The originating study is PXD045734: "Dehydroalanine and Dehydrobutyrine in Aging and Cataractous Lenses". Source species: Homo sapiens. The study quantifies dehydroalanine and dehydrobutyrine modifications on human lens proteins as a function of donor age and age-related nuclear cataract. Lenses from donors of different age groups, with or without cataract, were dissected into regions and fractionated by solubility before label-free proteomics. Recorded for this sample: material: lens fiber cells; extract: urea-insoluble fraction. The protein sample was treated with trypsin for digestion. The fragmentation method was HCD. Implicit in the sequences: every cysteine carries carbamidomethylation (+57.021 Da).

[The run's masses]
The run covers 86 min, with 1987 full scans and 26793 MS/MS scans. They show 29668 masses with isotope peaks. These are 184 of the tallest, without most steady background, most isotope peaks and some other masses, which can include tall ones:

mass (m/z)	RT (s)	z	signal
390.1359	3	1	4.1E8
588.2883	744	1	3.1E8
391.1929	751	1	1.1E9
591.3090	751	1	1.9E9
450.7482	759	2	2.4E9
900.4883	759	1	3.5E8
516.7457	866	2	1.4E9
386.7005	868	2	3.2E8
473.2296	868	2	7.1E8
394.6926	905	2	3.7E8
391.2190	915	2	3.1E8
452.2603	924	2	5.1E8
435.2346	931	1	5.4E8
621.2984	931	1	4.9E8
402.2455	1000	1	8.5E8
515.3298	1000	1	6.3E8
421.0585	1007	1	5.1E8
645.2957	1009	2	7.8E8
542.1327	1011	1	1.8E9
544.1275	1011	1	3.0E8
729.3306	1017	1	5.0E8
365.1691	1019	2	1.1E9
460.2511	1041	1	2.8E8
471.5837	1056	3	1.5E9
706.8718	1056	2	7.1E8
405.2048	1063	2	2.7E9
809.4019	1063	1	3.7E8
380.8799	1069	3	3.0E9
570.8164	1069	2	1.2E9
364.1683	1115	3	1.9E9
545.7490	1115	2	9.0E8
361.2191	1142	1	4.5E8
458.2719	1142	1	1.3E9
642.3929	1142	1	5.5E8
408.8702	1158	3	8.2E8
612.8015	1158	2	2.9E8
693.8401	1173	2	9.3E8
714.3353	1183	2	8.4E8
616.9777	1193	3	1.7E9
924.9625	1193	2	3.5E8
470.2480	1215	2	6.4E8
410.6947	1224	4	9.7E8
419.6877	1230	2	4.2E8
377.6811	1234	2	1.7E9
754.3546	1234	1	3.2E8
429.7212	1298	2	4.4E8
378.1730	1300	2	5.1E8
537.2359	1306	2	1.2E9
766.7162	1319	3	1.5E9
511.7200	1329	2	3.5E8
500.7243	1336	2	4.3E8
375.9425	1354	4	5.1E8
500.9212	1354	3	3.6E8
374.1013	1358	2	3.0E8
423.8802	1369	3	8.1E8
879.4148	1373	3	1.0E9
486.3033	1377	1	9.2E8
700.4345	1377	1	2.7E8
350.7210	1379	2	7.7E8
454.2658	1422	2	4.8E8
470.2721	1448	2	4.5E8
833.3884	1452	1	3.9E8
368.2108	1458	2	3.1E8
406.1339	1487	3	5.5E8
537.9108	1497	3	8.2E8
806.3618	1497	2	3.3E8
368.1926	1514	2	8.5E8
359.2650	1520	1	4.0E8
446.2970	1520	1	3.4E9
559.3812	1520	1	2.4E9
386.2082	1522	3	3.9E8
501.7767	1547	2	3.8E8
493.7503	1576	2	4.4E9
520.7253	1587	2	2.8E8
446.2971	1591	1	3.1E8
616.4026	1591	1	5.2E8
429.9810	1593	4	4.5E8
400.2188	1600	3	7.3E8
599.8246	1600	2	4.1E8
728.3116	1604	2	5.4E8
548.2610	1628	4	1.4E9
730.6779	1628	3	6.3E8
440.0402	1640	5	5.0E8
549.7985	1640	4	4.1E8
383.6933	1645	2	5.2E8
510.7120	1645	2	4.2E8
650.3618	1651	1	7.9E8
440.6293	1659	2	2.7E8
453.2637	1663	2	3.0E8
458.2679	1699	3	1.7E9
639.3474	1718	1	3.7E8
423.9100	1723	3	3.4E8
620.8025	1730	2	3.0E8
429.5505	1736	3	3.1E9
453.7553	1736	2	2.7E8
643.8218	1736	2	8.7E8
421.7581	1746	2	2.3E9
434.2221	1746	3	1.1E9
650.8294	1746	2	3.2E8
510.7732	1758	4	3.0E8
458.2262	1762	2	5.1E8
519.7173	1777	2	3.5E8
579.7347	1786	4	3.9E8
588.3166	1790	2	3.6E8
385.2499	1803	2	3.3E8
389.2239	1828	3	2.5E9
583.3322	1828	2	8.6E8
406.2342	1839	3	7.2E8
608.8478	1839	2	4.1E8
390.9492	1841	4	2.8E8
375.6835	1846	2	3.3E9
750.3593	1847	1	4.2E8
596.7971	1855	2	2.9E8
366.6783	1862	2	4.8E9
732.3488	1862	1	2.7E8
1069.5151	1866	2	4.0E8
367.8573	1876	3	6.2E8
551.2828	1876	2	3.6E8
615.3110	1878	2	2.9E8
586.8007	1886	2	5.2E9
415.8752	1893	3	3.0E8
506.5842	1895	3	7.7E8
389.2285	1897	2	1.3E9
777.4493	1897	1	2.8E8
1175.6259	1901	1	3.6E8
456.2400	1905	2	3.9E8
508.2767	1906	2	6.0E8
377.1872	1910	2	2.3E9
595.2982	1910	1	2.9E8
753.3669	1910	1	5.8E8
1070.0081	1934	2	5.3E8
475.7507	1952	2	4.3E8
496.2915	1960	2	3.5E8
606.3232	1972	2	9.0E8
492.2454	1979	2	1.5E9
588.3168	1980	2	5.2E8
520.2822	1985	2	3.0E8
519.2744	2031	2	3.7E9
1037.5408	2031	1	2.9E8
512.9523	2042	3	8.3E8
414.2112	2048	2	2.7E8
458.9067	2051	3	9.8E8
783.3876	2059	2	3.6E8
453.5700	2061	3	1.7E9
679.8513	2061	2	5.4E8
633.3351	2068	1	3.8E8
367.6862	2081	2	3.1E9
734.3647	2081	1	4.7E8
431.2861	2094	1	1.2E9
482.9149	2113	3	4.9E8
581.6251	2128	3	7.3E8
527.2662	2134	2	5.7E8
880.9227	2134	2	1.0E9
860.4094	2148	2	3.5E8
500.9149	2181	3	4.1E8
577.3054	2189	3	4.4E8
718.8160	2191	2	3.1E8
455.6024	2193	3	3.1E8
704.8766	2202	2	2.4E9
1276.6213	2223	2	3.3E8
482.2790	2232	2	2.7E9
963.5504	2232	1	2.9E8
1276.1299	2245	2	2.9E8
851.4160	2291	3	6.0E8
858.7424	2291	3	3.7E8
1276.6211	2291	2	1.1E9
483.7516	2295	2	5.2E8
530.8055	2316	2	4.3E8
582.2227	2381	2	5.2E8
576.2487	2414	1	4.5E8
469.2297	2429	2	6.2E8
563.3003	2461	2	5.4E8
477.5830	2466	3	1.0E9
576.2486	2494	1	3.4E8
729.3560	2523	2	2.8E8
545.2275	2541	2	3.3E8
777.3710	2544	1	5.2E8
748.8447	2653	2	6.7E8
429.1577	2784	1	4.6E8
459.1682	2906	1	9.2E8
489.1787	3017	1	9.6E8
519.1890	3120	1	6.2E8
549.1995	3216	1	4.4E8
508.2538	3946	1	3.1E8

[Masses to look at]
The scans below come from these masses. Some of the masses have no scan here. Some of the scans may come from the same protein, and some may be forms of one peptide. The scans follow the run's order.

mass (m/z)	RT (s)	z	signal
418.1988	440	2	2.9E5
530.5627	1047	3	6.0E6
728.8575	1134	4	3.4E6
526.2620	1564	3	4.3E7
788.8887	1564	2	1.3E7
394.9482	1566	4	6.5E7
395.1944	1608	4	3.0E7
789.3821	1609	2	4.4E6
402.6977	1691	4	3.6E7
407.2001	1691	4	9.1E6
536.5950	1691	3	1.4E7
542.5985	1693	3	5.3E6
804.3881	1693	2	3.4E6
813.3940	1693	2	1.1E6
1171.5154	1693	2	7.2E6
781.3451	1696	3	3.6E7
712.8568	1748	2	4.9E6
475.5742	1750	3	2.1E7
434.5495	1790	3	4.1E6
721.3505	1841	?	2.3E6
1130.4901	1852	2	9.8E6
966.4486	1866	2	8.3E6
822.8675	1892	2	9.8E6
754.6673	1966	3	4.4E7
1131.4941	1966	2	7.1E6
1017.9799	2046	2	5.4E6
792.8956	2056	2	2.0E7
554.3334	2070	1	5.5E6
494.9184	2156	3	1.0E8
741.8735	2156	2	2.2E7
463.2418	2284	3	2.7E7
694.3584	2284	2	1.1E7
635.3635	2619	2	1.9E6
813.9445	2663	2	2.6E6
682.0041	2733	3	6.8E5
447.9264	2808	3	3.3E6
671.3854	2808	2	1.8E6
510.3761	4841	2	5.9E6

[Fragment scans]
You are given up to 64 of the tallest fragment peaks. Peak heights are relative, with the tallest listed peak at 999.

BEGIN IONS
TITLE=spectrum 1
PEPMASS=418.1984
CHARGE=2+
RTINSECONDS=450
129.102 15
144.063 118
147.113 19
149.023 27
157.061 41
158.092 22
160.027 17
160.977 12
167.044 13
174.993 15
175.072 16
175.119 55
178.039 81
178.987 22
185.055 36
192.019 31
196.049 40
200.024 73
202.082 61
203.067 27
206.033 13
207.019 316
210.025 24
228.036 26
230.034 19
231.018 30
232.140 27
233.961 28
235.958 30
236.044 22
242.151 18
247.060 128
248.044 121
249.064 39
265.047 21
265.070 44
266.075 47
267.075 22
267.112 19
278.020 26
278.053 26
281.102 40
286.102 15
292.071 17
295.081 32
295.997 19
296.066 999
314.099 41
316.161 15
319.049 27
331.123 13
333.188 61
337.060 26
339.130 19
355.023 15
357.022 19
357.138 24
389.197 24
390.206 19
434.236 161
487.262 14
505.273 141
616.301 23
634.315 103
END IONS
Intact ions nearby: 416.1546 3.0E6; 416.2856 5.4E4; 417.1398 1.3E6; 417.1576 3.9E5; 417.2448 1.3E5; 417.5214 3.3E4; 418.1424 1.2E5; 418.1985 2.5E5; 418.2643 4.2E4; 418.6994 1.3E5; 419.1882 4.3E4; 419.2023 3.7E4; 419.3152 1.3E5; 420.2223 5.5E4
Fragment assignments:
* 175.119 = y1
* 232.140 = y2
* 333.188 = y3
* 434.236 = y4
* 505.273 = y5
* 634.315 = y6
* 202.082 = b2
* 331.123 = b3
* 158.092 = y1-NH3
* 316.161 = y3-NH3
* 487.262 = y5-H2O
* 616.301 = y6-H2O
* 185.055 = b2-NH3
* 314.099 = b3-NH3
ID: SNEATTGR
Probability correct: 99%
Protein: Limbic system-associated membrane protein (LSAMP, Q13449)

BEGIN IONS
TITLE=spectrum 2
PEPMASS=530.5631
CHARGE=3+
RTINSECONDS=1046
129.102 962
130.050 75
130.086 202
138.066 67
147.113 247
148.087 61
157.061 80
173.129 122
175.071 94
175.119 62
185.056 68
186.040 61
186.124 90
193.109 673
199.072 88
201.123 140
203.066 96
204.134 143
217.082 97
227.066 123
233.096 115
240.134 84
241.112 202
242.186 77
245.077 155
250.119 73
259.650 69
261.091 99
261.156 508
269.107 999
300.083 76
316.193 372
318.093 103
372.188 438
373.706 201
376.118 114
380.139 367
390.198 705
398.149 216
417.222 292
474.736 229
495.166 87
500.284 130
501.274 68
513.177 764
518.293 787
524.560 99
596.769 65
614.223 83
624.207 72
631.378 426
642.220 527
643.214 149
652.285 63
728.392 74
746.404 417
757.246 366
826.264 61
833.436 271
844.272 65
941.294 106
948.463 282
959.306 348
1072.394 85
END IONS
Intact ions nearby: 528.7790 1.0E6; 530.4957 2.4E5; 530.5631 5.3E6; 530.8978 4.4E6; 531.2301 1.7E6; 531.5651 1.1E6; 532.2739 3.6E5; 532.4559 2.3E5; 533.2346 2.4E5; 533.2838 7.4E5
Fragment assignments:
* 147.113 = y1
* 204.134 = y2
* 261.156 = y3
* 390.198 = y4
* 518.293 = y5
* 259.650 = y5²⁺
* 631.378 = y6
* 316.193 = y6²⁺
* 746.404 = y7
* 373.706 = y7²⁺
* 833.436 = y8
* 417.222 = y8²⁺
* 948.463 = y9
* 474.736 = y9²⁺
* 596.769 = y11²⁺
* 269.107 = b2
* 398.149 = b3
* 513.177 = b4
* 642.220 = b5
* 757.246 = b6
* 844.272 = b7
* 959.306 = b8
* 1072.394 = b9
* 129.102 = y1-H2O
* 130.086 = y1-NH3
* 186.124 = y2-H2O
* 372.188 = y4-H2O
* 500.284 = y5-H2O
* 728.392 = y7-H2O
* 652.285 = y12-H2O²⁺
* 380.139 = b3-H2O
* 495.166 = b4-H2O
* 624.207 = b5-H2O
* 826.264 = b7-H2O
* 941.294 = b8-H2O
* 241.112 = a2
* 614.223 = a5
* 524.560 = parent-H2O³⁺
* 175.071 = internal DS-CO
* 185.056 = internal DS-H2O
* 203.066 = internal DS
* 217.082 = internal ED-CO
* 227.066 = internal ED-H2O
* 233.096 = internal ME-CO
* 242.186 = internal LK
* 245.077 = internal ED
* 261.091 = internal ME
* 300.083 = internal DSD-H2O
* 318.093 = internal DSD
* 376.118 = internal MED
ID: HMEDEDSDLKEGGK
Probability correct: 99%
Protein: Ceramide kinase (CERK, Q8TCT0)

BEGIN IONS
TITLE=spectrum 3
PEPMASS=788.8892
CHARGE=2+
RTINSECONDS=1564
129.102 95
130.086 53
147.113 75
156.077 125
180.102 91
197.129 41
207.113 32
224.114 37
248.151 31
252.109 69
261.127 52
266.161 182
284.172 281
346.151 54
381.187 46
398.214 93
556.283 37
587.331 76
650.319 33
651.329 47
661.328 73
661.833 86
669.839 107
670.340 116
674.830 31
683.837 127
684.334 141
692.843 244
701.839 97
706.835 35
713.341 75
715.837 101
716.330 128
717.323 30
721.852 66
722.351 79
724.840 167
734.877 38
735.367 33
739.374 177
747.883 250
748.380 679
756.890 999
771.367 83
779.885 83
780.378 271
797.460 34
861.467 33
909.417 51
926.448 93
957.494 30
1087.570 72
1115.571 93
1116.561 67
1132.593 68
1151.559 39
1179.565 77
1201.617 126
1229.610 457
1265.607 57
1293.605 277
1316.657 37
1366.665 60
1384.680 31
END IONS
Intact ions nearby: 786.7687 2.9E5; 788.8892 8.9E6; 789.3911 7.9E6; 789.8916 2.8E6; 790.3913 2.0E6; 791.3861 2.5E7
Fragment assignments:
* 147.113 = y1
* 284.172 = y2
* 398.214 = y3
* 556.283 = y5
* 926.448 = y8
* 1229.610 = y10
* 1316.657 = y11
* 261.127 = b2
* 651.329 = b5
* 748.380 = b6
* 861.467 = b7
* 1179.565 = b10
* 1293.605 = b11
* 715.837 = b12²⁺
* 129.102 = y1-H2O
* 130.086 = y1-NH3
* 266.161 = y2-H2O
* 381.187 = y3-NH3
* 909.417 = y8-NH3
* 650.319 = y11-NH3²⁺
* 197.129 = b2-CH4SO
* 587.331 = b5-CH4SO
* 957.494 = b8-CH4SO
* 1115.571 = b10-CH4SO
* 1366.665 = b12-CH4SO
* 706.835 = b12-H2O²⁺
* 1265.607 = a11
* 756.890 = parent-CH4SO²⁺
* 779.885 = parent-H2O²⁺
* 780.378 = parent-NH3²⁺
ID: LM[Oxidation]SFRPICSANHK
Probability correct: 99%
Protein: Beta-crystallin A3 (CRYBA1, P05813)

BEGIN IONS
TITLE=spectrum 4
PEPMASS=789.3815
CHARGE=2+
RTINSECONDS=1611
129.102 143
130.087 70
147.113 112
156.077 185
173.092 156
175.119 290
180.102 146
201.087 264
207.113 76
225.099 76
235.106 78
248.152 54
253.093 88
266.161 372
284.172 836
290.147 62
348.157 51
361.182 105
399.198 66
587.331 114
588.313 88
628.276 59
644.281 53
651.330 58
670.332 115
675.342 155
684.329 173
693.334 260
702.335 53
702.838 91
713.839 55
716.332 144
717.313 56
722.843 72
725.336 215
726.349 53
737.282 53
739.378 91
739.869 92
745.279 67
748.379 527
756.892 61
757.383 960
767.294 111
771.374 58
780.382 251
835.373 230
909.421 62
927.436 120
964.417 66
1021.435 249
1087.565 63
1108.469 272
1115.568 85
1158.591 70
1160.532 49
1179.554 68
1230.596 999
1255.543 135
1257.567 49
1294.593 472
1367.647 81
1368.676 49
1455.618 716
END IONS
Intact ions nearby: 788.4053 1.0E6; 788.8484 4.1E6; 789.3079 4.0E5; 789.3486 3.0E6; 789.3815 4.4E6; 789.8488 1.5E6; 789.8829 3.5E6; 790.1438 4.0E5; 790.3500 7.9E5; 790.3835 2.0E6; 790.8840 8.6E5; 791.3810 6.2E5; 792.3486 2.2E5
Relative to scan 3, this peptide measures about 0.98 Da heavier. The peaks in common include scan 3's b5, b6, b10, y1 and y2. Shifted by that mass, divided by the ion's charge: that scan's b11 to 1294.593, b12²⁺ to 716.332, y3 to 399.198, y8 to 927.436, y10 to 1230.596.
Fragment assignments:
* 147.113 = y1
* 284.172 = y2
* 399.198 = y3
* 927.436 = y8
* 1230.596 = y10
* 348.157 = b3
* 651.330 = b5
* 748.379 = b6
* 1179.554 = b10
* 1294.593 = b11
* 716.332 = b12²⁺
* 129.102 = y1-H2O
* 130.087 = y1-NH3
* 266.161 = y2-H2O
* 909.421 = y8-H2O
* 587.331 = b5-CH4SO
* 1115.568 = b10-CH4SO
* 1367.647 = b12-CH4SO
* 757.383 = parent-CH4SO²⁺
* 780.382 = parent-H2O²⁺
ID: LM[Oxidation]SFRPICSAN[Deamidated]HK
Probability correct: 98%
Protein: Beta-crystallin A3 (CRYBA1, P05813)

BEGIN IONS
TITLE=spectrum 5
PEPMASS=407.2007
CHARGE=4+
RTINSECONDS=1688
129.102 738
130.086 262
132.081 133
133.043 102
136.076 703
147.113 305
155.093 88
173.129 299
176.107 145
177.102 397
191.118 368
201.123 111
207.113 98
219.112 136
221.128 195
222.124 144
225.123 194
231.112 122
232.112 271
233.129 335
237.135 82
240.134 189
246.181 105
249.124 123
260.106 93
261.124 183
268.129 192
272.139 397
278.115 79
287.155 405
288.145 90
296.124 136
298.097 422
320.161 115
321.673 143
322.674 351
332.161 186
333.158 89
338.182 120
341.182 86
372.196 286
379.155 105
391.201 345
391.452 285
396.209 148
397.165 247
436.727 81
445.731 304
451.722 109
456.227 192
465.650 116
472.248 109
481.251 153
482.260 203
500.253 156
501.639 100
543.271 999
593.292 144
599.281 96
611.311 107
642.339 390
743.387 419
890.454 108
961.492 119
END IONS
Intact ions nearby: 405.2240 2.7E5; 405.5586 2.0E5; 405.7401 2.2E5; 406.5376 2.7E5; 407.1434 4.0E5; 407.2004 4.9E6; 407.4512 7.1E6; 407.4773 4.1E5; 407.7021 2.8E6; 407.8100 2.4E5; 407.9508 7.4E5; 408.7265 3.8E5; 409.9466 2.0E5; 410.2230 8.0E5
Fragment assignments:
* 147.113 = y1
* 246.181 = y2
* 543.271 = y4
* 272.139 = y4²⁺
* 642.339 = y5
* 321.673 = y5²⁺
* 743.387 = y6
* 372.196 = y6²⁺
* 890.454 = y7
* 445.731 = y7²⁺
* 961.492 = y8
* 481.251 = y8²⁺
* 611.311 = y10²⁺
* 338.182 = y11⁴⁺
* 129.102 = y1-H2O
* 130.086 = y1-NH3
* 436.727 = y7-H2O²⁺
* 472.248 = y8-H2O²⁺
* 341.182 = b3-CH4SO
* 391.201 = parent-CH4SO⁴⁺
* 320.161 = internal AFT
* 332.161 = internal PYA
* 397.165 = internal VHC
* 133.043 = immonium C(cam)
* 136.076 = immonium Y
* 391.452 = parent-CH4SO⁴⁺ 13C
ID: M[Oxidation]EKPYAFTVHCVK
Probability correct: 99%
Protein: Ceramide kinase (CERK, Q8TCT0)

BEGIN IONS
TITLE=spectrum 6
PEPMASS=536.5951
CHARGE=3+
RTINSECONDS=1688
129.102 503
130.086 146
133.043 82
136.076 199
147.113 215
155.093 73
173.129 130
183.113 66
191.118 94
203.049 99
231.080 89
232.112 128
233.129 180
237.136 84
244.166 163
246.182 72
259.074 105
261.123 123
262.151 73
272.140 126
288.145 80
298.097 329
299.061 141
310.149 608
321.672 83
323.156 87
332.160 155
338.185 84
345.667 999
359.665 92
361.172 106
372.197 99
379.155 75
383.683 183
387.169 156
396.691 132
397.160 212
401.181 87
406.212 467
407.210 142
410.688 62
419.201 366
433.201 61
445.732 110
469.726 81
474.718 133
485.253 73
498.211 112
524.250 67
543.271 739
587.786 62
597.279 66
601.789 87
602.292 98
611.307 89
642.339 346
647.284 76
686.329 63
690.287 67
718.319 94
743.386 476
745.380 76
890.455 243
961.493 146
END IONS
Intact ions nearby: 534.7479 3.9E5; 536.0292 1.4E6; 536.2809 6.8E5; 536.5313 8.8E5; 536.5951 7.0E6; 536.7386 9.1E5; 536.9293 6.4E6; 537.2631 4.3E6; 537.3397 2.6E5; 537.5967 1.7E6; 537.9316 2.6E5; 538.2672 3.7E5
Compared with scan 5, the neutral mass is about 18.01 Da lighter. Recurring here: scan 5's y5, y5²⁺, y6, y6²⁺, y7, y7²⁺, y8 and y10²⁺.
Fragment assignments:
* 147.113 = y1
* 246.182 = y2
* 406.212 = y3
* 543.271 = y4
* 272.140 = y4²⁺
* 642.339 = y5
* 321.672 = y5²⁺
* 743.386 = y6
* 372.197 = y6²⁺
* 890.455 = y7
* 445.732 = y7²⁺
* 961.493 = y8
* 611.307 = y10²⁺
* 259.074 = b2
* 387.169 = b3
* 647.284 = b5
* 718.319 = b6
* 359.665 = b6²⁺
* 433.201 = b7²⁺
* 601.789 = b10²⁺
* 129.102 = y1-H2O
* 130.086 = y1-NH3
* 474.718 = b8-H2O²⁺
* 524.250 = b9-H2O²⁺
* 231.080 = a2
* 233.129 = internal PY-CO
* 237.136 = internal VH
* 261.123 = internal PY
* 298.097 = internal HC
* 332.160 = internal PYA
* 338.185 = internal TVH
* 485.253 = internal FTVH
* 498.211 = internal TVHC
* 133.043 = immonium C(cam)
* 136.076 = immonium Y
* 602.292 = b10²⁺ 13C
ID: M[Oxidation]E[Dehydrated]KPYAFTVHCVK
Probability correct: 90%
Protein: Ceramide kinase (CERK, Q8TCT0)

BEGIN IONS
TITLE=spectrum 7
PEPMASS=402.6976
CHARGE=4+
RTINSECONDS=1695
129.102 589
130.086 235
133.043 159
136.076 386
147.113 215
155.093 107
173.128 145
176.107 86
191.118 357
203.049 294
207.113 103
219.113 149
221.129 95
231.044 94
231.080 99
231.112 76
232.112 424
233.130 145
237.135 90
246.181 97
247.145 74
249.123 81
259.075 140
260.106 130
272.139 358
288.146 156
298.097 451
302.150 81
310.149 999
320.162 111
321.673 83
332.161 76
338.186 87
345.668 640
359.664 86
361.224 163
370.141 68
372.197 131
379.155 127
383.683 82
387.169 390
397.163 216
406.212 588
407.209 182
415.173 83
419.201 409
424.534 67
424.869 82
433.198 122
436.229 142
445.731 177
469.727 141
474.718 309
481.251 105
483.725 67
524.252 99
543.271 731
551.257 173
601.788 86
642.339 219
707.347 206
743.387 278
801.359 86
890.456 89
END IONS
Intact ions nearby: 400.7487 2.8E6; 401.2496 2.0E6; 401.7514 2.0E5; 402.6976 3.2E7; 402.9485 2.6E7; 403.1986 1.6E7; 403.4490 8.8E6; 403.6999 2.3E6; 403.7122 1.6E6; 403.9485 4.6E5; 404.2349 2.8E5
The same neutral mass as scan 6, at another charge and at about the same time. Shared peaks include that scan's y4, y4²⁺, y5, y5²⁺, y6, y6²⁺, y7 and y7²⁺.
Fragment assignments:
* 147.113 = y1
* 246.181 = y2
* 406.212 = y3
* 543.271 = y4
* 272.139 = y4²⁺
* 642.339 = y5
* 321.673 = y5²⁺
* 743.387 = y6
* 372.197 = y6²⁺
* 890.456 = y7
* 445.731 = y7²⁺
* 481.251 = y8²⁺
* 259.075 = b2
* 387.169 = b3
* 359.664 = b6²⁺
* 433.198 = b7²⁺
* 483.725 = b8²⁺
* 601.788 = b10²⁺
* 129.102 = y1-H2O
* 130.086 = y1-NH3
* 370.141 = b3-NH3
* 474.718 = b8-H2O²⁺
* 524.252 = b9-H2O²⁺
* 231.080 = a2
* 302.150 = internal AFT-H2O
* 320.162 = internal AFT
* 332.161 = internal PYA
* 397.163 = internal VHC
* 133.043 = immonium C(cam)
* 136.076 = immonium Y
ID: M[Oxidation]E[Dehydrated]KPYAFTVHCVK
Probability correct: 90%
Protein: Ceramide kinase (CERK, Q8TCT0)

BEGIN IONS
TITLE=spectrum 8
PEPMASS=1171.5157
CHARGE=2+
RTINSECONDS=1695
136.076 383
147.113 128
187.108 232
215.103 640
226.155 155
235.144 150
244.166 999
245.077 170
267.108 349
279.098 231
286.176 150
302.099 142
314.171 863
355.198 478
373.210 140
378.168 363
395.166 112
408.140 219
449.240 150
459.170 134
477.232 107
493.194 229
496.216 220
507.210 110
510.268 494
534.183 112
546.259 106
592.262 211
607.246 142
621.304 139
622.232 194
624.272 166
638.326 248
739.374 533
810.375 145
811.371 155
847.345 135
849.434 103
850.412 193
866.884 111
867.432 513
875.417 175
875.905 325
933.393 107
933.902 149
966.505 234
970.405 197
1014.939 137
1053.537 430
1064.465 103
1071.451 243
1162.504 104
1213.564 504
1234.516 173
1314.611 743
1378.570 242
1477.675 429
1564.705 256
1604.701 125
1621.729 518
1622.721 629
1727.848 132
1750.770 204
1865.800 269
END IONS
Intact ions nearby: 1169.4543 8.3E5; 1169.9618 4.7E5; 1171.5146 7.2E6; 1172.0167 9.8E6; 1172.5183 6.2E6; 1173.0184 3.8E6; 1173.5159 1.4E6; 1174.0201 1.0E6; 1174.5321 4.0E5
Fragment assignments:
* 147.113 = y1
* 244.166 = y2
* 373.210 = y3
* 510.268 = y4
* 638.326 = y5
* 739.374 = y6
* 867.432 = y7
* 966.505 = y8
* 1053.537 = y9
* 1213.564 = y10
* 1314.611 = y11
* 1477.675 = y12
* 1564.705 = y13
* 1621.729 = y14
* 811.371 = y14²⁺
* 1750.770 = y15
* 1865.800 = y16
* 1014.939 = y17²⁺
* 1064.465 = y18²⁺
* 215.103 = b2
* 314.171 = b3
* 477.232 = b4
* 592.262 = b5
* 226.155 = y2-H2O
* 355.198 = y3-H2O
* 621.304 = y5-NH3
* 850.412 = y7-NH3
* 1604.701 = y14-NH3
* 866.884 = y15-H2O²⁺
* 847.345 = b8-H2O
* 187.108 = a2
* 286.176 = a3
* 449.240 = a4
* 1162.504 = parent-H2O²⁺
* 245.077 = internal DE
* 267.108 = internal HE
* 279.098 = internal YD
* 302.099 = internal DEG
* 378.168 = internal DVY
* 395.166 = internal QHE
* 408.140 = internal YDE
* 493.194 = internal DVYD
* 496.216 = internal TQHE
* 507.210 = internal VYDE
* 136.076 = immonium Y
* 1622.721 = y14 13C
ID: VDVYDEGSYTCSVQTQHEPK
Probability correct: 99%
Protein: Limbic system-associated membrane protein (LSAMP, Q13449)

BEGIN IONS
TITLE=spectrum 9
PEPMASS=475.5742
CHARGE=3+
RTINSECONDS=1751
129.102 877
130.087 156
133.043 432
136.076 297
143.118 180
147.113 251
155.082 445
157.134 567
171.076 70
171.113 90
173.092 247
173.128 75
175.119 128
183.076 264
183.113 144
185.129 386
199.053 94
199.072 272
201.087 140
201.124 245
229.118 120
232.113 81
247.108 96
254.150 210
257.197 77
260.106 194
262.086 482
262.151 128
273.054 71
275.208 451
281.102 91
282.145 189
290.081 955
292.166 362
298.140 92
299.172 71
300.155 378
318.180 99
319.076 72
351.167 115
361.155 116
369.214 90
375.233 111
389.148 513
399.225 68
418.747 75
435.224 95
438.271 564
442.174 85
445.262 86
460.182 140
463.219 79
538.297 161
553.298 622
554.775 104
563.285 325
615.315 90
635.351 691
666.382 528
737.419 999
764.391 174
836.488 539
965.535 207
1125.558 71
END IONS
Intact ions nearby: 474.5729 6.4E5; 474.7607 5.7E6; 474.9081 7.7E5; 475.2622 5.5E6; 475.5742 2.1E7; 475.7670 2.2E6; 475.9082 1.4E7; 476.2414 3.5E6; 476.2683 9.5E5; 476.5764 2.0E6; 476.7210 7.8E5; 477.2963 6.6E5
Fragment assignments:
* 147.113 = y1
* 275.208 = y2
* 438.271 = y3
* 553.298 = y4
* 666.382 = y5
* 737.419 = y6
* 369.214 = y6²⁺
* 836.488 = y7
* 418.747 = y7²⁺
* 965.535 = y8
* 1125.558 = y9
* 563.285 = y9²⁺
* 201.087 = b2
* 300.155 = b3
* 460.182 = b4
* 129.102 = y1-H2O
* 130.087 = y1-NH3
* 257.197 = y2-H2O
* 554.775 = y9-NH3²⁺
* 183.076 = b2-H2O
* 282.145 = b3-H2O
* 442.174 = b4-H2O
* 173.092 = a2
* 143.118 = internal AV-CO
* 171.113 = internal AV
* 201.124 = internal EV-CO
* 229.118 = internal EV
* 232.113 = internal VC-CO
* 260.106 = internal VC
* 262.086 = internal CE-CO
* 290.081 = internal CE
* 292.166 = internal YK
* 389.148 = internal VCE
* 399.225 = internal VALD
* 463.219 = internal ALDY
* 133.043 = immonium C(cam)
* 136.076 = immonium Y
ID: EAVCEVALDYKK
Probability correct: 99%
Protein: Spectrin beta chain, non-erythrocytic 1 (SPTBN1, Q01082)
Another precursor seems to contribute: ALEPYISR (2+, m/z 474.76): y1 175.119, b2 185.129, y2 262.151, y3 375.233, y4 538.297, y5 635.351, y6 764.391

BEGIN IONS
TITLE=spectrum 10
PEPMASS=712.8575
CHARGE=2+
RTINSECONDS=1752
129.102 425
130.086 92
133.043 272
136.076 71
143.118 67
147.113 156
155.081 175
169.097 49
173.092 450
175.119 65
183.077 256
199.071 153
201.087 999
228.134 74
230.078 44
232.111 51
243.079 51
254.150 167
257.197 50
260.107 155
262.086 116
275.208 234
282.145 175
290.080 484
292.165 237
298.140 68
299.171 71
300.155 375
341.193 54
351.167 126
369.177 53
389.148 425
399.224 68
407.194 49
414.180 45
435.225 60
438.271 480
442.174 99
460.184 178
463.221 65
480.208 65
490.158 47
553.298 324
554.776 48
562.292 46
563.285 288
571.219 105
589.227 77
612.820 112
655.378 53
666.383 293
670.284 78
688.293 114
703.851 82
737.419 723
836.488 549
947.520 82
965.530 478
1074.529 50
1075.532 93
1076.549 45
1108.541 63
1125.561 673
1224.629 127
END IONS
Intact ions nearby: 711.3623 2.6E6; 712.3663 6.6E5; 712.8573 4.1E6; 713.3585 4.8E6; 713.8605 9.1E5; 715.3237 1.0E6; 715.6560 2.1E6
Same neutral mass as scan 9, at another charge and at about the same time. The peaks in common include that scan's y3, y4, y5, y6, y7, y8, y9 and y9²⁺.
Fragment assignments:
* 147.113 = y1
* 275.208 = y2
* 438.271 = y3
* 553.298 = y4
* 666.383 = y5
* 737.419 = y6
* 836.488 = y7
* 965.530 = y8
* 1125.561 = y9
* 563.285 = y9²⁺
* 1224.629 = y10
* 612.820 = y10²⁺
* 201.087 = b2
* 300.155 = b3
* 460.184 = b4
* 589.227 = b5
* 688.293 = b6
* 129.102 = y1-H2O
* 130.086 = y1-NH3
* 257.197 = y2-H2O
* 947.520 = y8-H2O
* 1108.541 = y9-NH3
* 554.776 = y9-NH3²⁺
* 183.077 = b2-H2O
* 282.145 = b3-H2O
* 442.174 = b4-H2O
* 571.219 = b5-H2O
* 670.284 = b6-H2O
* 173.092 = a2
* 703.851 = parent-H2O²⁺
* 232.111 = internal VC-CO
* 260.107 = internal VC
* 262.086 = internal CE-CO
* 290.080 = internal CE
* 292.165 = internal YK
* 389.148 = internal VCE
* 399.224 = internal VALD
* 407.194 = internal DYK
* 463.221 = internal ALDY
* 133.043 = immonium C(cam)
* 136.076 = immonium Y
ID: EAVCEVALDYKK
Probability correct: 99%
Protein: Spectrin beta chain, non-erythrocytic 1 (SPTBN1, Q01082)

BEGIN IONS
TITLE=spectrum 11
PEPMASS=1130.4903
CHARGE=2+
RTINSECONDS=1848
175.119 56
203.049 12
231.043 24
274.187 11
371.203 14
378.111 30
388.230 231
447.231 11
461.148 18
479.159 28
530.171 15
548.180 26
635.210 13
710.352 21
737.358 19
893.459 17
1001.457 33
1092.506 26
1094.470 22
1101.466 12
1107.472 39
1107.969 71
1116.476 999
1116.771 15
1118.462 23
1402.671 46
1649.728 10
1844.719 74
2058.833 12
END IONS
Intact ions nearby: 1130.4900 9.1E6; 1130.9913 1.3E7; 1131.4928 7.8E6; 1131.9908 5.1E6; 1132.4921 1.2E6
Fragment assignments:
* 175.119 = y1
* 274.187 = y2
* 388.230 = y3
* 737.358 = y6
* 893.459 = y7
* 710.352 = y12²⁺
* 1001.457 = y17²⁺
* 371.203 = y3-NH3
* 1092.506 = y9-NH3
* 1402.671 = y12-NH3
* 1649.728 = y14-NH3
ID: M[Oxidation]E[Dehydrated]FTSSCPNVSERSFDNVR
Probability correct: 35%
Protein: Beta-crystallin A3 (CRYBA1, P05813), if the peptide is right

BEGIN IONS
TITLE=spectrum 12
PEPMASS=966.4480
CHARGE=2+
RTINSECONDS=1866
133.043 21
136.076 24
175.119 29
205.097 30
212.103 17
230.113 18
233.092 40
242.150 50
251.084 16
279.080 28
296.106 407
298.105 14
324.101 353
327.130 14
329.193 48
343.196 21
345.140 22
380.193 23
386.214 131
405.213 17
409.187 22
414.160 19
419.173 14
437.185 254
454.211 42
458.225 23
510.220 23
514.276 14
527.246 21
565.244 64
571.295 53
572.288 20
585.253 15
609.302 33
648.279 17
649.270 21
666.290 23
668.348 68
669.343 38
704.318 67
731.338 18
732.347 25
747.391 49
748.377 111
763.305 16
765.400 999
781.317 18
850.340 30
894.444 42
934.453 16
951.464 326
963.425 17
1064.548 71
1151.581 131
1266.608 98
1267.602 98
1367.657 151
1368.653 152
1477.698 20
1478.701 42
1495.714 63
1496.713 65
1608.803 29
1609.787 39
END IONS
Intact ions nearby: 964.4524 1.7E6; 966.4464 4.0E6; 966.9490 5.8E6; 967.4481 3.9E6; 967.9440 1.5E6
Fragment assignments:
* 175.119 = y1
* 329.193 = y3
* 386.214 = y4
* 514.276 = y5
* 571.295 = y6
* 668.348 = y7
* 765.400 = y8
* 894.444 = y9
* 951.464 = y10
* 1064.548 = y11
* 1151.581 = y12
* 1266.608 = y13
* 1367.657 = y14
* 1495.714 = y15
* 1608.803 = y16
* 324.101 = b2
* 437.185 = b3
* 565.244 = b4
* 666.290 = b5
* 781.317 = b6
* 748.377 = y8-NH3
* 1477.698 = y15-H2O
* 419.173 = b3-H2O
* 648.279 = b5-H2O
* 649.270 = b5-NH3
* 763.305 = b6-H2O
* 850.340 = b7-H2O
* 963.425 = b8-H2O
* 133.043 = a1
* 296.106 = a2
* 409.187 = a3
* 212.103 = internal GPG
* 230.113 = internal QT
* 242.150 = internal LQ
* 327.130 = internal QTD-H2O
* 343.196 = internal LQT
* 345.140 = internal QTD
* 380.193 = internal PPGQ
* 405.213 = internal YLQ
* 458.225 = internal LQTD
* 136.076 = immonium Y
* 1267.602 = y13 13C
* 1368.653 = y14 13C
* 1496.713 = y15 13C
ID: CYLQTDSIGEPPGQGPGR
Probability correct: 99%
Protein: Isoform 2 of Lens fiber membrane intrinsic protein (LIM2, P55344-2)

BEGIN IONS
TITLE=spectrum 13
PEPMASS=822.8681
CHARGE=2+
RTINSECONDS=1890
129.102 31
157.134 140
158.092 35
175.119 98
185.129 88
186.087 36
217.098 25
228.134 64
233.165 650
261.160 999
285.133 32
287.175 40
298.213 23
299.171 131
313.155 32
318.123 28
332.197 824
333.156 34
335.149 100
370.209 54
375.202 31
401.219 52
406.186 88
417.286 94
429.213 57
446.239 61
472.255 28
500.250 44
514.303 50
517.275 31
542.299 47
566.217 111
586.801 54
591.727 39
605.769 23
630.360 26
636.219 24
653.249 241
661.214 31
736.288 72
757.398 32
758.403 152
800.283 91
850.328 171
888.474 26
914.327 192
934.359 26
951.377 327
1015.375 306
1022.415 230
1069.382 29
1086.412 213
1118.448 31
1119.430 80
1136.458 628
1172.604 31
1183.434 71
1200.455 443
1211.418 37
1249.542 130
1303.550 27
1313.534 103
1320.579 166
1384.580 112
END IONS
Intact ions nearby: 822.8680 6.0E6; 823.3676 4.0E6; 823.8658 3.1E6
Fragment assignments:
* 175.119 = y1
* 335.149 = y2
* 406.186 = y3
* 566.217 = y4
* 653.249 = y5
* 800.283 = y6
* 914.327 = y7
* 1015.375 = y8
* 1086.412 = y9
* 1200.455 = y10
* 1313.534 = y11
* 1384.580 = y12
* 261.160 = b2
* 332.197 = b3
* 630.360 = b6
* 158.092 = y1-NH3
* 318.123 = y2-NH3
* 636.219 = y5-NH3
* 736.288 = y6-CH4SO
* 850.328 = y7-CH4SO
* 951.377 = y8-CH4SO
* 1022.415 = y9-CH4SO
* 1069.382 = y9-NH3
* 1136.458 = y10-CH4SO
* 1183.434 = y10-NH3
* 591.727 = y10-H2O²⁺
* 1249.542 = y11-CH4SO
* 1320.579 = y12-CH4SO
* 542.299 = b5-NH3
* 233.165 = a2
* 157.134 = internal LA-CO
* 185.129 = internal LA
* 186.087 = internal NA
* 228.134 = internal IN
* 298.213 = internal LAI
* 299.171 = internal AIN
* 370.209 = internal AINA
ID: FLAINATNM[Oxidation]SCACR
Probability correct: 99%
Protein: Ceramide kinase (CERK, Q8TCT0)

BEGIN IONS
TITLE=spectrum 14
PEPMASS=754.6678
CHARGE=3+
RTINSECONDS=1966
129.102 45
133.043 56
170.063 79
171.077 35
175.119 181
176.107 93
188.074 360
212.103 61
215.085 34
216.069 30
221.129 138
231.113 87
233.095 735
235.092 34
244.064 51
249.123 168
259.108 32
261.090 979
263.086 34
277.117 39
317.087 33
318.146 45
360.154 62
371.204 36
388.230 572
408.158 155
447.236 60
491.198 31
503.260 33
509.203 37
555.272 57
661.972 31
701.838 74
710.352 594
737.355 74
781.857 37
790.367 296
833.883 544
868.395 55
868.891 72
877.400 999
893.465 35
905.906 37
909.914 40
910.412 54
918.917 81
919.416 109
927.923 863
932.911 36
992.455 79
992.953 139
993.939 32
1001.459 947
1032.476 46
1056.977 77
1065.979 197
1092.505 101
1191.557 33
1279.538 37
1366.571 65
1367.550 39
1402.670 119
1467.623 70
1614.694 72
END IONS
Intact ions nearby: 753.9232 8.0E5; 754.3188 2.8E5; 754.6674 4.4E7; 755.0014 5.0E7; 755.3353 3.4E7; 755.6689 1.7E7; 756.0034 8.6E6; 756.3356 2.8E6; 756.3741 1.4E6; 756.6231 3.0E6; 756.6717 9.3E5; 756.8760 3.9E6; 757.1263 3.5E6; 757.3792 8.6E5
Fragment assignments:
* 175.119 = y1
* 388.230 = y3
* 503.260 = y4
* 737.355 = y6
* 893.465 = y7
* 447.236 = y7²⁺
* 555.272 = y9²⁺
* 710.352 = y12²⁺
* 790.367 = y13²⁺
* 833.883 = y14²⁺
* 877.400 = y15²⁺
* 927.923 = y16²⁺
* 1001.459 = y17²⁺
* 1065.979 = y18²⁺
* 261.090 = b2
* 408.158 = b3
* 509.203 = b4
* 371.204 = y3-NH3
* 1092.505 = y9-NH3
* 1402.670 = y12-NH3
* 701.838 = y12-NH3²⁺
* 781.857 = y13-NH3²⁺
* 868.395 = y15-H2O²⁺
* 868.891 = y15-NH3²⁺
* 918.917 = y16-H2O²⁺
* 919.416 = y16-NH3²⁺
* 992.455 = y17-H2O²⁺
* 992.953 = y17-NH3²⁺
* 1056.977 = y18-H2O²⁺
* 491.198 = b4-H2O
* 233.095 = a2
* 212.103 = internal PN
* 221.129 = internal FT-CO
* 231.113 = internal FT-H2O
* 249.123 = internal FT
* 259.108 = internal EF-H2O
* 277.117 = internal EF
* 133.043 = immonium C(cam)
ID: MEFTSSCPNVSERSFDNVR
Probability correct: 99%
Protein: Beta-crystallin A3 (CRYBA1, P05813)

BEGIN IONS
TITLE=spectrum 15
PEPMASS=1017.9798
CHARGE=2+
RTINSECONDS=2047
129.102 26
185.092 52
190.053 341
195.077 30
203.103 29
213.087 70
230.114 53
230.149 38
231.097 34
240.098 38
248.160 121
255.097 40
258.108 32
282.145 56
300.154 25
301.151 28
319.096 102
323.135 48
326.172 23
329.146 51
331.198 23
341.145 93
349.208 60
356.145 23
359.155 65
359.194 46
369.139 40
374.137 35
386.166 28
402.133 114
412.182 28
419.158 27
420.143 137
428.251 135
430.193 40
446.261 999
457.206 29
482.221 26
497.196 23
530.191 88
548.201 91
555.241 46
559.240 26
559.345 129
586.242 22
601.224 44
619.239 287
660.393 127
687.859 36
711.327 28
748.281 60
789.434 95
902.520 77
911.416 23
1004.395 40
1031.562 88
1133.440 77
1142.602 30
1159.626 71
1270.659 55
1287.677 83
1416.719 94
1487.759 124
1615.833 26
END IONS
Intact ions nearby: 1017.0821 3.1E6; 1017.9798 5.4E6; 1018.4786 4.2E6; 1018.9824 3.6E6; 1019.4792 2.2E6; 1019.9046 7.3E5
Fragment assignments:
* 248.160 = y2
* 349.208 = y3
* 446.261 = y4
* 559.345 = y5
* 660.393 = y6
* 789.434 = y7
* 902.520 = y8
* 1031.562 = y9
* 1159.626 = y10
* 1287.677 = y11
* 1416.719 = y12
* 1487.759 = y13
* 190.053 = b1
* 319.096 = b2
* 420.143 = b3
* 548.201 = b4
* 619.239 = b5
* 748.281 = b6
* 1004.395 = b8
* 1133.440 = b9
* 129.102 = y1-H2O
* 230.149 = y2-H2O
* 331.198 = y3-H2O
* 428.251 = y4-H2O
* 1142.602 = y10-NH3
* 1270.659 = y11-NH3
* 255.097 = b2-CH4SO
* 356.145 = b3-CH4SO
* 402.133 = b3-H2O
* 530.191 = b4-H2O
* 555.241 = b5-CH4SO
* 601.224 = b5-H2O
* 185.092 = internal TT-H2O
* 203.103 = internal TT
* 213.087 = internal ET-H2O
* 230.114 = internal TQ
* 231.097 = internal ET
* 240.098 = internal EQ-H2O
* 258.108 = internal EQ
* 282.145 = internal PTT-H2O
* 300.154 = internal PTT
* 301.151 = internal TQA
* 329.146 = internal QAE
* 341.145 = internal ETQ-H2O
* 359.155 = internal ETQ
* 386.166 = internal EQQ
* 430.193 = internal ETQA
* 457.206 = internal QAEQ
ID: [Acetyl]-M[Oxidation]ETQAEQQELETLPTTK
Probability correct: 99%
Protein: Beta-crystallin A3 (CRYBA1, P05813)

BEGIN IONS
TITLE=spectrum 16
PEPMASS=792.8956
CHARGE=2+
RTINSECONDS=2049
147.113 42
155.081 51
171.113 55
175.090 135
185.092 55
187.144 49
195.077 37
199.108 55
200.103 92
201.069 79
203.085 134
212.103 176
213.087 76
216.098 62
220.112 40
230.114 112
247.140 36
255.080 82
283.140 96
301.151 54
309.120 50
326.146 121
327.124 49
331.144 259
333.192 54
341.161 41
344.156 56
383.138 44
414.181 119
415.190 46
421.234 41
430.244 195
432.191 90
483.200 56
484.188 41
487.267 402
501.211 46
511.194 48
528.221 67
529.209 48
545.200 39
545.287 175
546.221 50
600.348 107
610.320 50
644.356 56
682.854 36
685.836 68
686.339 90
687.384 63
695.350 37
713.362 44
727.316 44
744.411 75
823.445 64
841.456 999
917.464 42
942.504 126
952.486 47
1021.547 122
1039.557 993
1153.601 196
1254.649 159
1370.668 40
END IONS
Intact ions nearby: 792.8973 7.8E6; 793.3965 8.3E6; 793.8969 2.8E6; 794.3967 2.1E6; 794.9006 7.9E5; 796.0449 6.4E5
Fragment assignments:
* 147.113 = y1
* 333.192 = y2
* 430.244 = y3
* 487.267 = y4
* 600.348 = y5
* 687.384 = y6
* 744.411 = y7
* 841.456 = y8
* 421.234 = y8²⁺
* 942.504 = y9
* 1039.557 = y10
* 1153.601 = y11
* 1254.649 = y12
* 203.085 = b2
* 331.144 = b3
* 432.191 = b4
* 823.445 = y8-H2O
* 1021.547 = y10-H2O
* 682.854 = y13-H2O²⁺
* 414.181 = b4-H2O
* 528.221 = b5-H2O
* 529.209 = b5-NH3
* 175.090 = a2
* 155.081 = internal PG
* 171.113 = internal LG
* 199.108 = internal PT
* 200.103 = internal AQ
* 212.103 = internal NP
* 216.098 = internal TN
* 230.114 = internal QT
* 283.140 = internal AQT-H2O
* 301.151 = internal AQT
* 326.146 = internal QTN-H2O
* 341.161 = internal GPW
* 344.156 = internal QTN
* 415.190 = internal AQTN
ID: MAQTNPTPGSLGPWK
Probability correct: 99%
Protein: Beta-crystallin A3 (CRYBA1, P05813)

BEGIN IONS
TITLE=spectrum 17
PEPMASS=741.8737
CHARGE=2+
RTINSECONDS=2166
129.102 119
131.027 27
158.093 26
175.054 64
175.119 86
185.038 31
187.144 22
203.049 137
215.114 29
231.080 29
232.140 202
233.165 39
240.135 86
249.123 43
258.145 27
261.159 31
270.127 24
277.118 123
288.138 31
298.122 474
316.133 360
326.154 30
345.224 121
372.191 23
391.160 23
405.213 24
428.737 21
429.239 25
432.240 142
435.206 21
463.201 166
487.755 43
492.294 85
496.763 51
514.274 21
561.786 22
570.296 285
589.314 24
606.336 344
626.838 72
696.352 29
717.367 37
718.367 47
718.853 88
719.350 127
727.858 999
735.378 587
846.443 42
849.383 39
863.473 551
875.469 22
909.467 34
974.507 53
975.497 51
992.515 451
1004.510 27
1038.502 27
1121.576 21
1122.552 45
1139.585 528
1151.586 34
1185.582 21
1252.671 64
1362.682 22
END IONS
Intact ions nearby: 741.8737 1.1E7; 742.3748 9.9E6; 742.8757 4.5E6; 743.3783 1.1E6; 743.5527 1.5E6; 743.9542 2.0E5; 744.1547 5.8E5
Fragment assignments:
* 175.119 = y1
* 232.140 = y2
* 345.224 = y3
* 492.294 = y4
* 606.336 = y5
* 735.378 = y6
* 863.473 = y7
* 432.240 = y7²⁺
* 992.515 = y8
* 496.763 = y8²⁺
* 1139.585 = y9
* 570.296 = y9²⁺
* 1252.671 = y10
* 626.838 = y10²⁺
* 231.080 = b2
* 158.093 = y1-NH3
* 215.114 = y2-NH3
* 589.314 = y5-NH3
* 717.367 = y6-H2O
* 846.443 = y7-NH3
* 974.507 = y8-H2O
* 975.497 = y8-NH3
* 487.755 = y8-H2O²⁺
* 1121.576 = y9-H2O
* 1122.552 = y9-NH3
* 561.786 = y9-NH3²⁺
* 326.154 = b3-H2O
* 233.165 = internal IF-CO
* 240.135 = internal EK-H2O
* 249.123 = internal FE-CO
* 258.145 = internal EK
* 261.159 = internal IF
* 277.118 = internal FE
* 372.191 = internal KEN
* 391.160 = internal ENF
* 405.213 = internal FEK
ID: M[Oxidation]T[Dehydrated]IFEKENFIGR
Probability correct: 90%
Protein: Beta-crystallin A3 (CRYBA1, P05813)

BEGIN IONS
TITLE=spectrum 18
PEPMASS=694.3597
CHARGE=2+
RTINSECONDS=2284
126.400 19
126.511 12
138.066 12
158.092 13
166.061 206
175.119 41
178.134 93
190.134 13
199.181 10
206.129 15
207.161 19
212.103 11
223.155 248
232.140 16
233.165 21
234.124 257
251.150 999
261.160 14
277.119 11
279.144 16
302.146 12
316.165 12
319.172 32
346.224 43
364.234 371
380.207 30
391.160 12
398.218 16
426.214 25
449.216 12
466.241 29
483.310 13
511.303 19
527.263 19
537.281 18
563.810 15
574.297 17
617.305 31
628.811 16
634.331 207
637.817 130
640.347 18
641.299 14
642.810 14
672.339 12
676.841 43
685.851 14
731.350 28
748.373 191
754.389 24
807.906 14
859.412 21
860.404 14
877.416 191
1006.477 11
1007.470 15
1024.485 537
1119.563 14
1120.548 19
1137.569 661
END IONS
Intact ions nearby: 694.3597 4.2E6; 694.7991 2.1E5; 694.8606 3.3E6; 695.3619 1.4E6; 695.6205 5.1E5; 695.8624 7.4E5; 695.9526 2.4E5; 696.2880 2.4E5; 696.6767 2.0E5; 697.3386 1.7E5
Fragment assignments:
* 175.119 = y1
* 232.140 = y2
* 319.172 = y3
* 466.241 = y4
* 537.281 = y5
* 634.331 = y6
* 748.373 = y7
* 877.416 = y8
* 1024.485 = y9
* 1137.569 = y10
* 637.817 = y11²⁺
* 251.150 = b2
* 364.234 = b3
* 511.303 = b4
* 640.347 = b5
* 754.389 = b6
* 158.092 = y1-NH3
* 302.146 = y3-NH3
* 449.216 = y4-NH3
* 617.305 = y6-NH3
* 731.350 = y7-NH3
* 859.412 = y8-H2O
* 1006.477 = y9-H2O
* 1119.563 = y10-H2O
* 1120.548 = y10-NH3
* 628.811 = y11-H2O²⁺
* 346.224 = b3-H2O
* 223.155 = a2
* 483.310 = a4
* 685.851 = parent-NH3²⁺
* 212.103 = internal NP
* 233.165 = internal LF-CO
* 261.160 = internal LF
* 277.119 = internal FE
* 316.165 = internal PAF
* 391.160 = internal FEN
* 398.218 = internal HLF
* 527.263 = internal HLFE
ID: LHLFENPAFSGR
Probability correct: 99%
Protein: Beta-crystallin B3 (CRYBB3, P26998)

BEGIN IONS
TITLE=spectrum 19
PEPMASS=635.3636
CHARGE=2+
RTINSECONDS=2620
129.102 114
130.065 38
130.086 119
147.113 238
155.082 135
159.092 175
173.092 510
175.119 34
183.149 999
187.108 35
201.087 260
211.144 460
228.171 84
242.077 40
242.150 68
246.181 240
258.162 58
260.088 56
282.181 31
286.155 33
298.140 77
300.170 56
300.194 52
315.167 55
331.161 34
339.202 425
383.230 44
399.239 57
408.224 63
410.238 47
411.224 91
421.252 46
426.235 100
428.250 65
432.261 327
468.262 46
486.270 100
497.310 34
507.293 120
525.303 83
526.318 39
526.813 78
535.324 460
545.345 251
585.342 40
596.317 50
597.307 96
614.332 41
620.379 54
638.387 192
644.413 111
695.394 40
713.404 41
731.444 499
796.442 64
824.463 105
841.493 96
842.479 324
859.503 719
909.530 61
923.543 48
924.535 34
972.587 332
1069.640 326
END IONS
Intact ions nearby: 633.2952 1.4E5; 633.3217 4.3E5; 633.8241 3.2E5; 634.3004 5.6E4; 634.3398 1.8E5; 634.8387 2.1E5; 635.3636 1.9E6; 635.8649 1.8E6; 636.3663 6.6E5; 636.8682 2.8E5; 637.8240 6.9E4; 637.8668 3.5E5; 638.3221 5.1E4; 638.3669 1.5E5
Fragment assignments:
* 147.113 = y1
* 246.181 = y2
* 432.261 = y3
* 545.345 = y4
* 644.413 = y5
* 731.444 = y6
* 859.503 = y7
* 972.587 = y8
* 1069.640 = y9
* 535.324 = y9²⁺
* 201.087 = b2
* 298.140 = b3
* 411.224 = b4
* 129.102 = y1-H2O
* 130.086 = y1-NH3
* 228.171 = y2-H2O
* 841.493 = y7-H2O
* 842.479 = y7-NH3
* 421.252 = y7-H2O²⁺
* 526.318 = y9-H2O²⁺
* 526.813 = y9-NH3²⁺
* 173.092 = a2
* 383.230 = a4
* 183.149 = internal PL-CO
* 187.108 = internal SV
* 211.144 = internal PL
* 242.150 = internal LQ
* 258.162 = internal WV-CO
* 282.181 = internal SVL-H2O
* 286.155 = internal WV
* 300.170 = internal LW
* 300.194 = internal SVL
* 315.167 = internal QSV
* 339.202 = internal PLQ
* 399.239 = internal VLW
* 426.235 = internal PLQS
* 428.250 = internal LQSV
* 486.270 = internal SVLW
* 525.303 = internal PLQSV
* 638.387 = internal PLQSVL
* 159.092 = immonium W
ID: AEPLQSVLWVK
Probability correct: 99%
Protein: Ceramide kinase (CERK, Q8TCT0)

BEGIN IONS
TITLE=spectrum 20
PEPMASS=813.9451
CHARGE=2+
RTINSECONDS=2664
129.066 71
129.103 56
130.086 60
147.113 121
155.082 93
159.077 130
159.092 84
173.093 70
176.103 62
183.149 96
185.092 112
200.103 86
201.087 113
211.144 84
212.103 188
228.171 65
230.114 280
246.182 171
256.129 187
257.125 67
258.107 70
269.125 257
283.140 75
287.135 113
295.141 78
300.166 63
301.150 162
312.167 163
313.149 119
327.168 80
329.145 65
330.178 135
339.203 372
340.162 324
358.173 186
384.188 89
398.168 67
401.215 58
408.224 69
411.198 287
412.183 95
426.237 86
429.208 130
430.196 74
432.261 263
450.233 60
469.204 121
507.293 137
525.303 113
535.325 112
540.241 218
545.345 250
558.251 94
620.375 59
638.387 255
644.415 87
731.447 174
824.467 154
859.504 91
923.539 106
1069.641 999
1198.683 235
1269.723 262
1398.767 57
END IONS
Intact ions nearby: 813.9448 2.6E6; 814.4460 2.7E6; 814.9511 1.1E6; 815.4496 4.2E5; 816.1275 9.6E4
Relative to scan 19, this peptide measures about 357.16 Da heavier. Shared peaks include that scan's y2, y3, y4, y5, y6, y7, y9 and y9²⁺. Shifted by that mass: that scan's b2 to 558.251 (b7 here).
Fragment assignments:
* 147.113 = y1
* 246.182 = y2
* 432.261 = y3
* 545.345 = y4
* 644.415 = y5
* 731.447 = y6
* 859.504 = y7
* 1069.641 = y9
* 535.325 = y9²⁺
* 1198.683 = y10
* 1269.723 = y11
* 129.066 = b2
* 230.114 = b3
* 287.135 = b4
* 358.173 = b5
* 429.208 = b6
* 558.251 = b7
* 129.103 = y1-H2O
* 130.086 = y1-NH3
* 228.171 = y2-H2O
* 212.103 = b3-H2O
* 269.125 = b4-H2O
* 340.162 = b5-H2O
* 411.198 = b6-H2O
* 540.241 = b7-H2O
* 330.178 = a5
* 401.215 = a6
* 155.082 = internal AT-H2O
* 159.077 = internal TG
* 173.093 = internal AT
* 183.149 = internal PL-CO
* 200.103 = internal GAA
* 201.087 = internal AE
* 211.144 = internal PL
* 301.150 = internal ATGA
* 329.145 = internal GAAE
* 339.203 = internal PLQ
* 426.237 = internal PLQS
* 525.303 = internal PLQSV
* 638.387 = internal PLQSVL
* 159.092 = immonium W
ID: GATGAAEPLQSVLWVK
Probability correct: 99%
Protein: Ceramide kinase (CERK, Q8TCT0)

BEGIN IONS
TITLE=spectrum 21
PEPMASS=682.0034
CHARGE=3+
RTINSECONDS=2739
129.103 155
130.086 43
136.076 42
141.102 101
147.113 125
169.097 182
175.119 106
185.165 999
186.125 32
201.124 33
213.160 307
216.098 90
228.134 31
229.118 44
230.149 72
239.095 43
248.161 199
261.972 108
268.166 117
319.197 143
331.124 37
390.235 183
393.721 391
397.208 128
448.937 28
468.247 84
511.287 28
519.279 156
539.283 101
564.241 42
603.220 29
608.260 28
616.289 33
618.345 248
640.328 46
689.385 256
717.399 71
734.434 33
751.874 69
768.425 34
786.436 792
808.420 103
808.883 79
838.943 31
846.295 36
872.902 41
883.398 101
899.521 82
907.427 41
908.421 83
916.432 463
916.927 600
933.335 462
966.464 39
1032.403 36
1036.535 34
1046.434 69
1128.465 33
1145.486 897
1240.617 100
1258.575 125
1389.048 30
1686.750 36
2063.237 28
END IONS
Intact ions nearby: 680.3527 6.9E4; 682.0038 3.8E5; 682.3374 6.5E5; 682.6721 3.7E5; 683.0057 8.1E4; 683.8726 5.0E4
Fragment assignments:
* 147.113 = y1
* 248.161 = y2
* 319.197 = y3
* 390.235 = y4
* 519.279 = y5
* 618.345 = y6
* 689.385 = y7
* 786.436 = y8
* 393.721 = y8²⁺
* 899.521 = y9
* 1036.535 = y10
* 1240.617 = y12
* 808.883 = y15²⁺
* 916.432 = y17²⁺
* 213.160 = b2
* 1145.486 = b10
* 1258.575 = b11
* 129.103 = y1-H2O
* 130.086 = y1-NH3
* 230.149 = y2-H2O
* 768.425 = y8-H2O
* 907.427 = y17-H2O²⁺
* 1128.465 = b10-NH3
* 185.165 = a2
* 141.102 = internal PA-CO
* 169.097 = internal PA
* 201.124 = internal VE-CO
* 216.098 = internal SQ
* 229.118 = internal VE
* 268.166 = internal PAV
* 331.124 = internal SQD
* 397.208 = internal PAVE
* 468.247 = internal PAVEA
* 539.283 = internal PAVEAA
* 916.927 = y17²⁺ 13C
ID: LVSQDNFGFDLPAVEAATK with a sodium ion in place of a proton (+21.982 Da) (unlocalised)
Probability correct: 90%
Protein: Spectrin beta chain, non-erythrocytic 1 (SPTBN1, Q01082)

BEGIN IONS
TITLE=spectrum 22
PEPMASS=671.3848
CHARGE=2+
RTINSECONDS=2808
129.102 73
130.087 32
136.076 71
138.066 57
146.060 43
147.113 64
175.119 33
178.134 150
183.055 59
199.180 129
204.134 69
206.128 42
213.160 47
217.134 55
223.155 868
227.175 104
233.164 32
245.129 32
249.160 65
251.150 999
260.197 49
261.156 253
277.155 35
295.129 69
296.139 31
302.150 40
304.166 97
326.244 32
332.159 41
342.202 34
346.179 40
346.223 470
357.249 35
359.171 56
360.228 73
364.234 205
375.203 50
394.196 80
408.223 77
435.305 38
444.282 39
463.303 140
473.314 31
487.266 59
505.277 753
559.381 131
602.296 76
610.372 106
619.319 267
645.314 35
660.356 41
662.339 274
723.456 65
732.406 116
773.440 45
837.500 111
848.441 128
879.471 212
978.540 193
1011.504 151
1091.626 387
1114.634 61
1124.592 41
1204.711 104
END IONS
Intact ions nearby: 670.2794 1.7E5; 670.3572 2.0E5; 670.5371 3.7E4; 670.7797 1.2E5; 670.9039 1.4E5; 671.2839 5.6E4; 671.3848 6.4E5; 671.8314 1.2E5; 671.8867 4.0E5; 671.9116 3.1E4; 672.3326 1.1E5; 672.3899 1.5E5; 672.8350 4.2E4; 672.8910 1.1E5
Fragment assignments:
* 147.113 = y1
* 204.134 = y2
* 261.156 = y3
* 408.223 = y4
* 505.277 = y5
* 619.319 = y6
* 732.406 = y7
* 879.471 = y8
* 978.540 = y9
* 1091.626 = y10
* 1204.711 = y11
* 251.150 = b2
* 364.234 = b3
* 463.303 = b4
* 610.372 = b5
* 723.456 = b6
* 837.500 = b7
* 129.102 = y1-H2O
* 130.087 = y1-NH3
* 602.296 = y6-NH3
* 346.223 = b3-H2O
* 223.155 = a2
* 435.305 = a4
* 199.180 = internal LL-CO
* 213.160 = internal LV
* 217.134 = internal PF-CO
* 227.175 = internal LL
* 245.129 = internal PF
* 302.150 = internal PFG
* 326.244 = internal LLV
* 359.171 = internal NPF
* 360.228 = internal LVF
* 375.203 = internal FIN
* 473.314 = internal LLVF
ID: HLLVFINPFGGK
Probability correct: 99%
Protein: Ceramide kinase (CERK, Q8TCT0)

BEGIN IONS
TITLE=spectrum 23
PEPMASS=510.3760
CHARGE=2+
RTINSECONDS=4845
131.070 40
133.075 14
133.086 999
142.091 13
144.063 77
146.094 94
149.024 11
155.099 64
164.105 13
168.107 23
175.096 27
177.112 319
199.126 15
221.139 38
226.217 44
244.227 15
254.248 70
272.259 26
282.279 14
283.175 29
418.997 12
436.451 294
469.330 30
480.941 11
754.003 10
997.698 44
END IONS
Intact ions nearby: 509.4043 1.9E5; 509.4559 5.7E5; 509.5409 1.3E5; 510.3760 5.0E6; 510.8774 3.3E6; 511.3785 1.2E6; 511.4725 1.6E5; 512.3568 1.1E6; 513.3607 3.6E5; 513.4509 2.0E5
Fragment assignments: no ion series assigned
ID: unassigned

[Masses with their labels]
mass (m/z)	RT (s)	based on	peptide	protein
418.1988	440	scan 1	SNEATTGR	LSAMP
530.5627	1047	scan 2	HMEDEDSDLKEGGK	CERK
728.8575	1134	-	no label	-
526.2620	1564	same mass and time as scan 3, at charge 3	LM[Oxidation]SFRPICSANHK	CRYBA1
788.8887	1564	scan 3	LM[Oxidation]SFRPICSANHK	CRYBA1
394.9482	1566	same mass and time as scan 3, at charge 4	LM[Oxidation]SFRPICSANHK	CRYBA1
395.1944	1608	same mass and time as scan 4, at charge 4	LM[Oxidation]SFRPICSAN[Deamidated]HK	CRYBA1
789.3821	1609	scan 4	LM[Oxidation]SFRPICSAN[Deamidated]HK	CRYBA1
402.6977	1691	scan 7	M[Oxidation]E[Dehydrated]KPYAFTVHCVK	CERK
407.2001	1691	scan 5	M[Oxidation]EKPYAFTVHCVK	CERK
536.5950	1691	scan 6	M[Oxidation]E[Dehydrated]KPYAFTVHCVK	CERK
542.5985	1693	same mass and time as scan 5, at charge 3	M[Oxidation]EKPYAFTVHCVK	CERK
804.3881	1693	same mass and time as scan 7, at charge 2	M[Oxidation]E[Dehydrated]KPYAFTVHCVK	CERK
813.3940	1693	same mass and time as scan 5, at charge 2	M[Oxidation]EKPYAFTVHCVK	CERK
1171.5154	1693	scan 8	VDVYDEGSYTCSVQTQHEPK	LSAMP
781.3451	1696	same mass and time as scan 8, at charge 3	VDVYDEGSYTCSVQTQHEPK	LSAMP
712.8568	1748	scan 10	EAVCEVALDYKK	SPTBN1
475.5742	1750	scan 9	EAVCEVALDYKK	SPTBN1
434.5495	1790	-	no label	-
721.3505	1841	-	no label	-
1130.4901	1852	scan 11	M[Oxidation]E[Dehydrated]FTSSCPNVSERSFDNVR (only a guess)	CRYBA1, if the peptide is right
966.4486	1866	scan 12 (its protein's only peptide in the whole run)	CYLQTDSIGEPPGQGPGR	LIM2 (rests on one peptide)
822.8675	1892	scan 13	FLAINATNM[Oxidation]SCACR	CERK
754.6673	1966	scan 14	MEFTSSCPNVSERSFDNVR	CRYBA1
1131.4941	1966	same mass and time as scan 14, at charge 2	MEFTSSCPNVSERSFDNVR	CRYBA1
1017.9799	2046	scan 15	[Acetyl]-M[Oxidation]ETQAEQQELETLPTTK	CRYBA1
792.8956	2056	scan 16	MAQTNPTPGSLGPWK	CRYBA1
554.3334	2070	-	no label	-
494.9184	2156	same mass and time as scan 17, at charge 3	M[Oxidation]T[Dehydrated]IFEKENFIGR	CRYBA1
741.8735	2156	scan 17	M[Oxidation]T[Dehydrated]IFEKENFIGR	CRYBA1
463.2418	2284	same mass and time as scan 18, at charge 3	LHLFENPAFSGR	CRYBB3
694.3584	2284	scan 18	LHLFENPAFSGR	CRYBB3
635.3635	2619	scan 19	AEPLQSVLWVK	CERK
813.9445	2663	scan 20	GATGAAEPLQSVLWVK	CERK
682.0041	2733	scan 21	LVSQDNFGFDLPAVEAATK, carrying a sodium ion in place of a proton (+21.982 Da) at an undetermined site	SPTBN1
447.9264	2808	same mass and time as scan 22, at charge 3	HLLVFINPFGGK	CERK
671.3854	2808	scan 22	HLLVFINPFGGK	CERK
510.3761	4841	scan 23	no label	-

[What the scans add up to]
- Scans 1 and 8: 2 peptides of Limbic system-associated membrane protein (LSAMP, Q13449). These scans cover residues 101-120 and 226-233 of its 338 residues.
- Scans 2, 5, 6, 7, 13, 19, 20 and 22: 6 peptides of Ceramide kinase (CERK, Q8TCT0). These scans cover residues 2-17, 78-90, 132-143, 388-401 and 464-477 of its 537 residues.
- Scans 3, 4, 14, 15, 16 and 17: 5 peptides of Beta-crystallin A3 (CRYBA1, P05813). These scans cover residues 1-32, 46-64, 110-122 and 126-137 of its 215 residues. Scan 11 may belong here too.
- Scans 9, 10 and 21: 2 peptides of Spectrin beta chain, non-erythrocytic 1 (SPTBN1, Q01082). These scans cover residues 444-462 and 2259-2270 of its 2364 residues.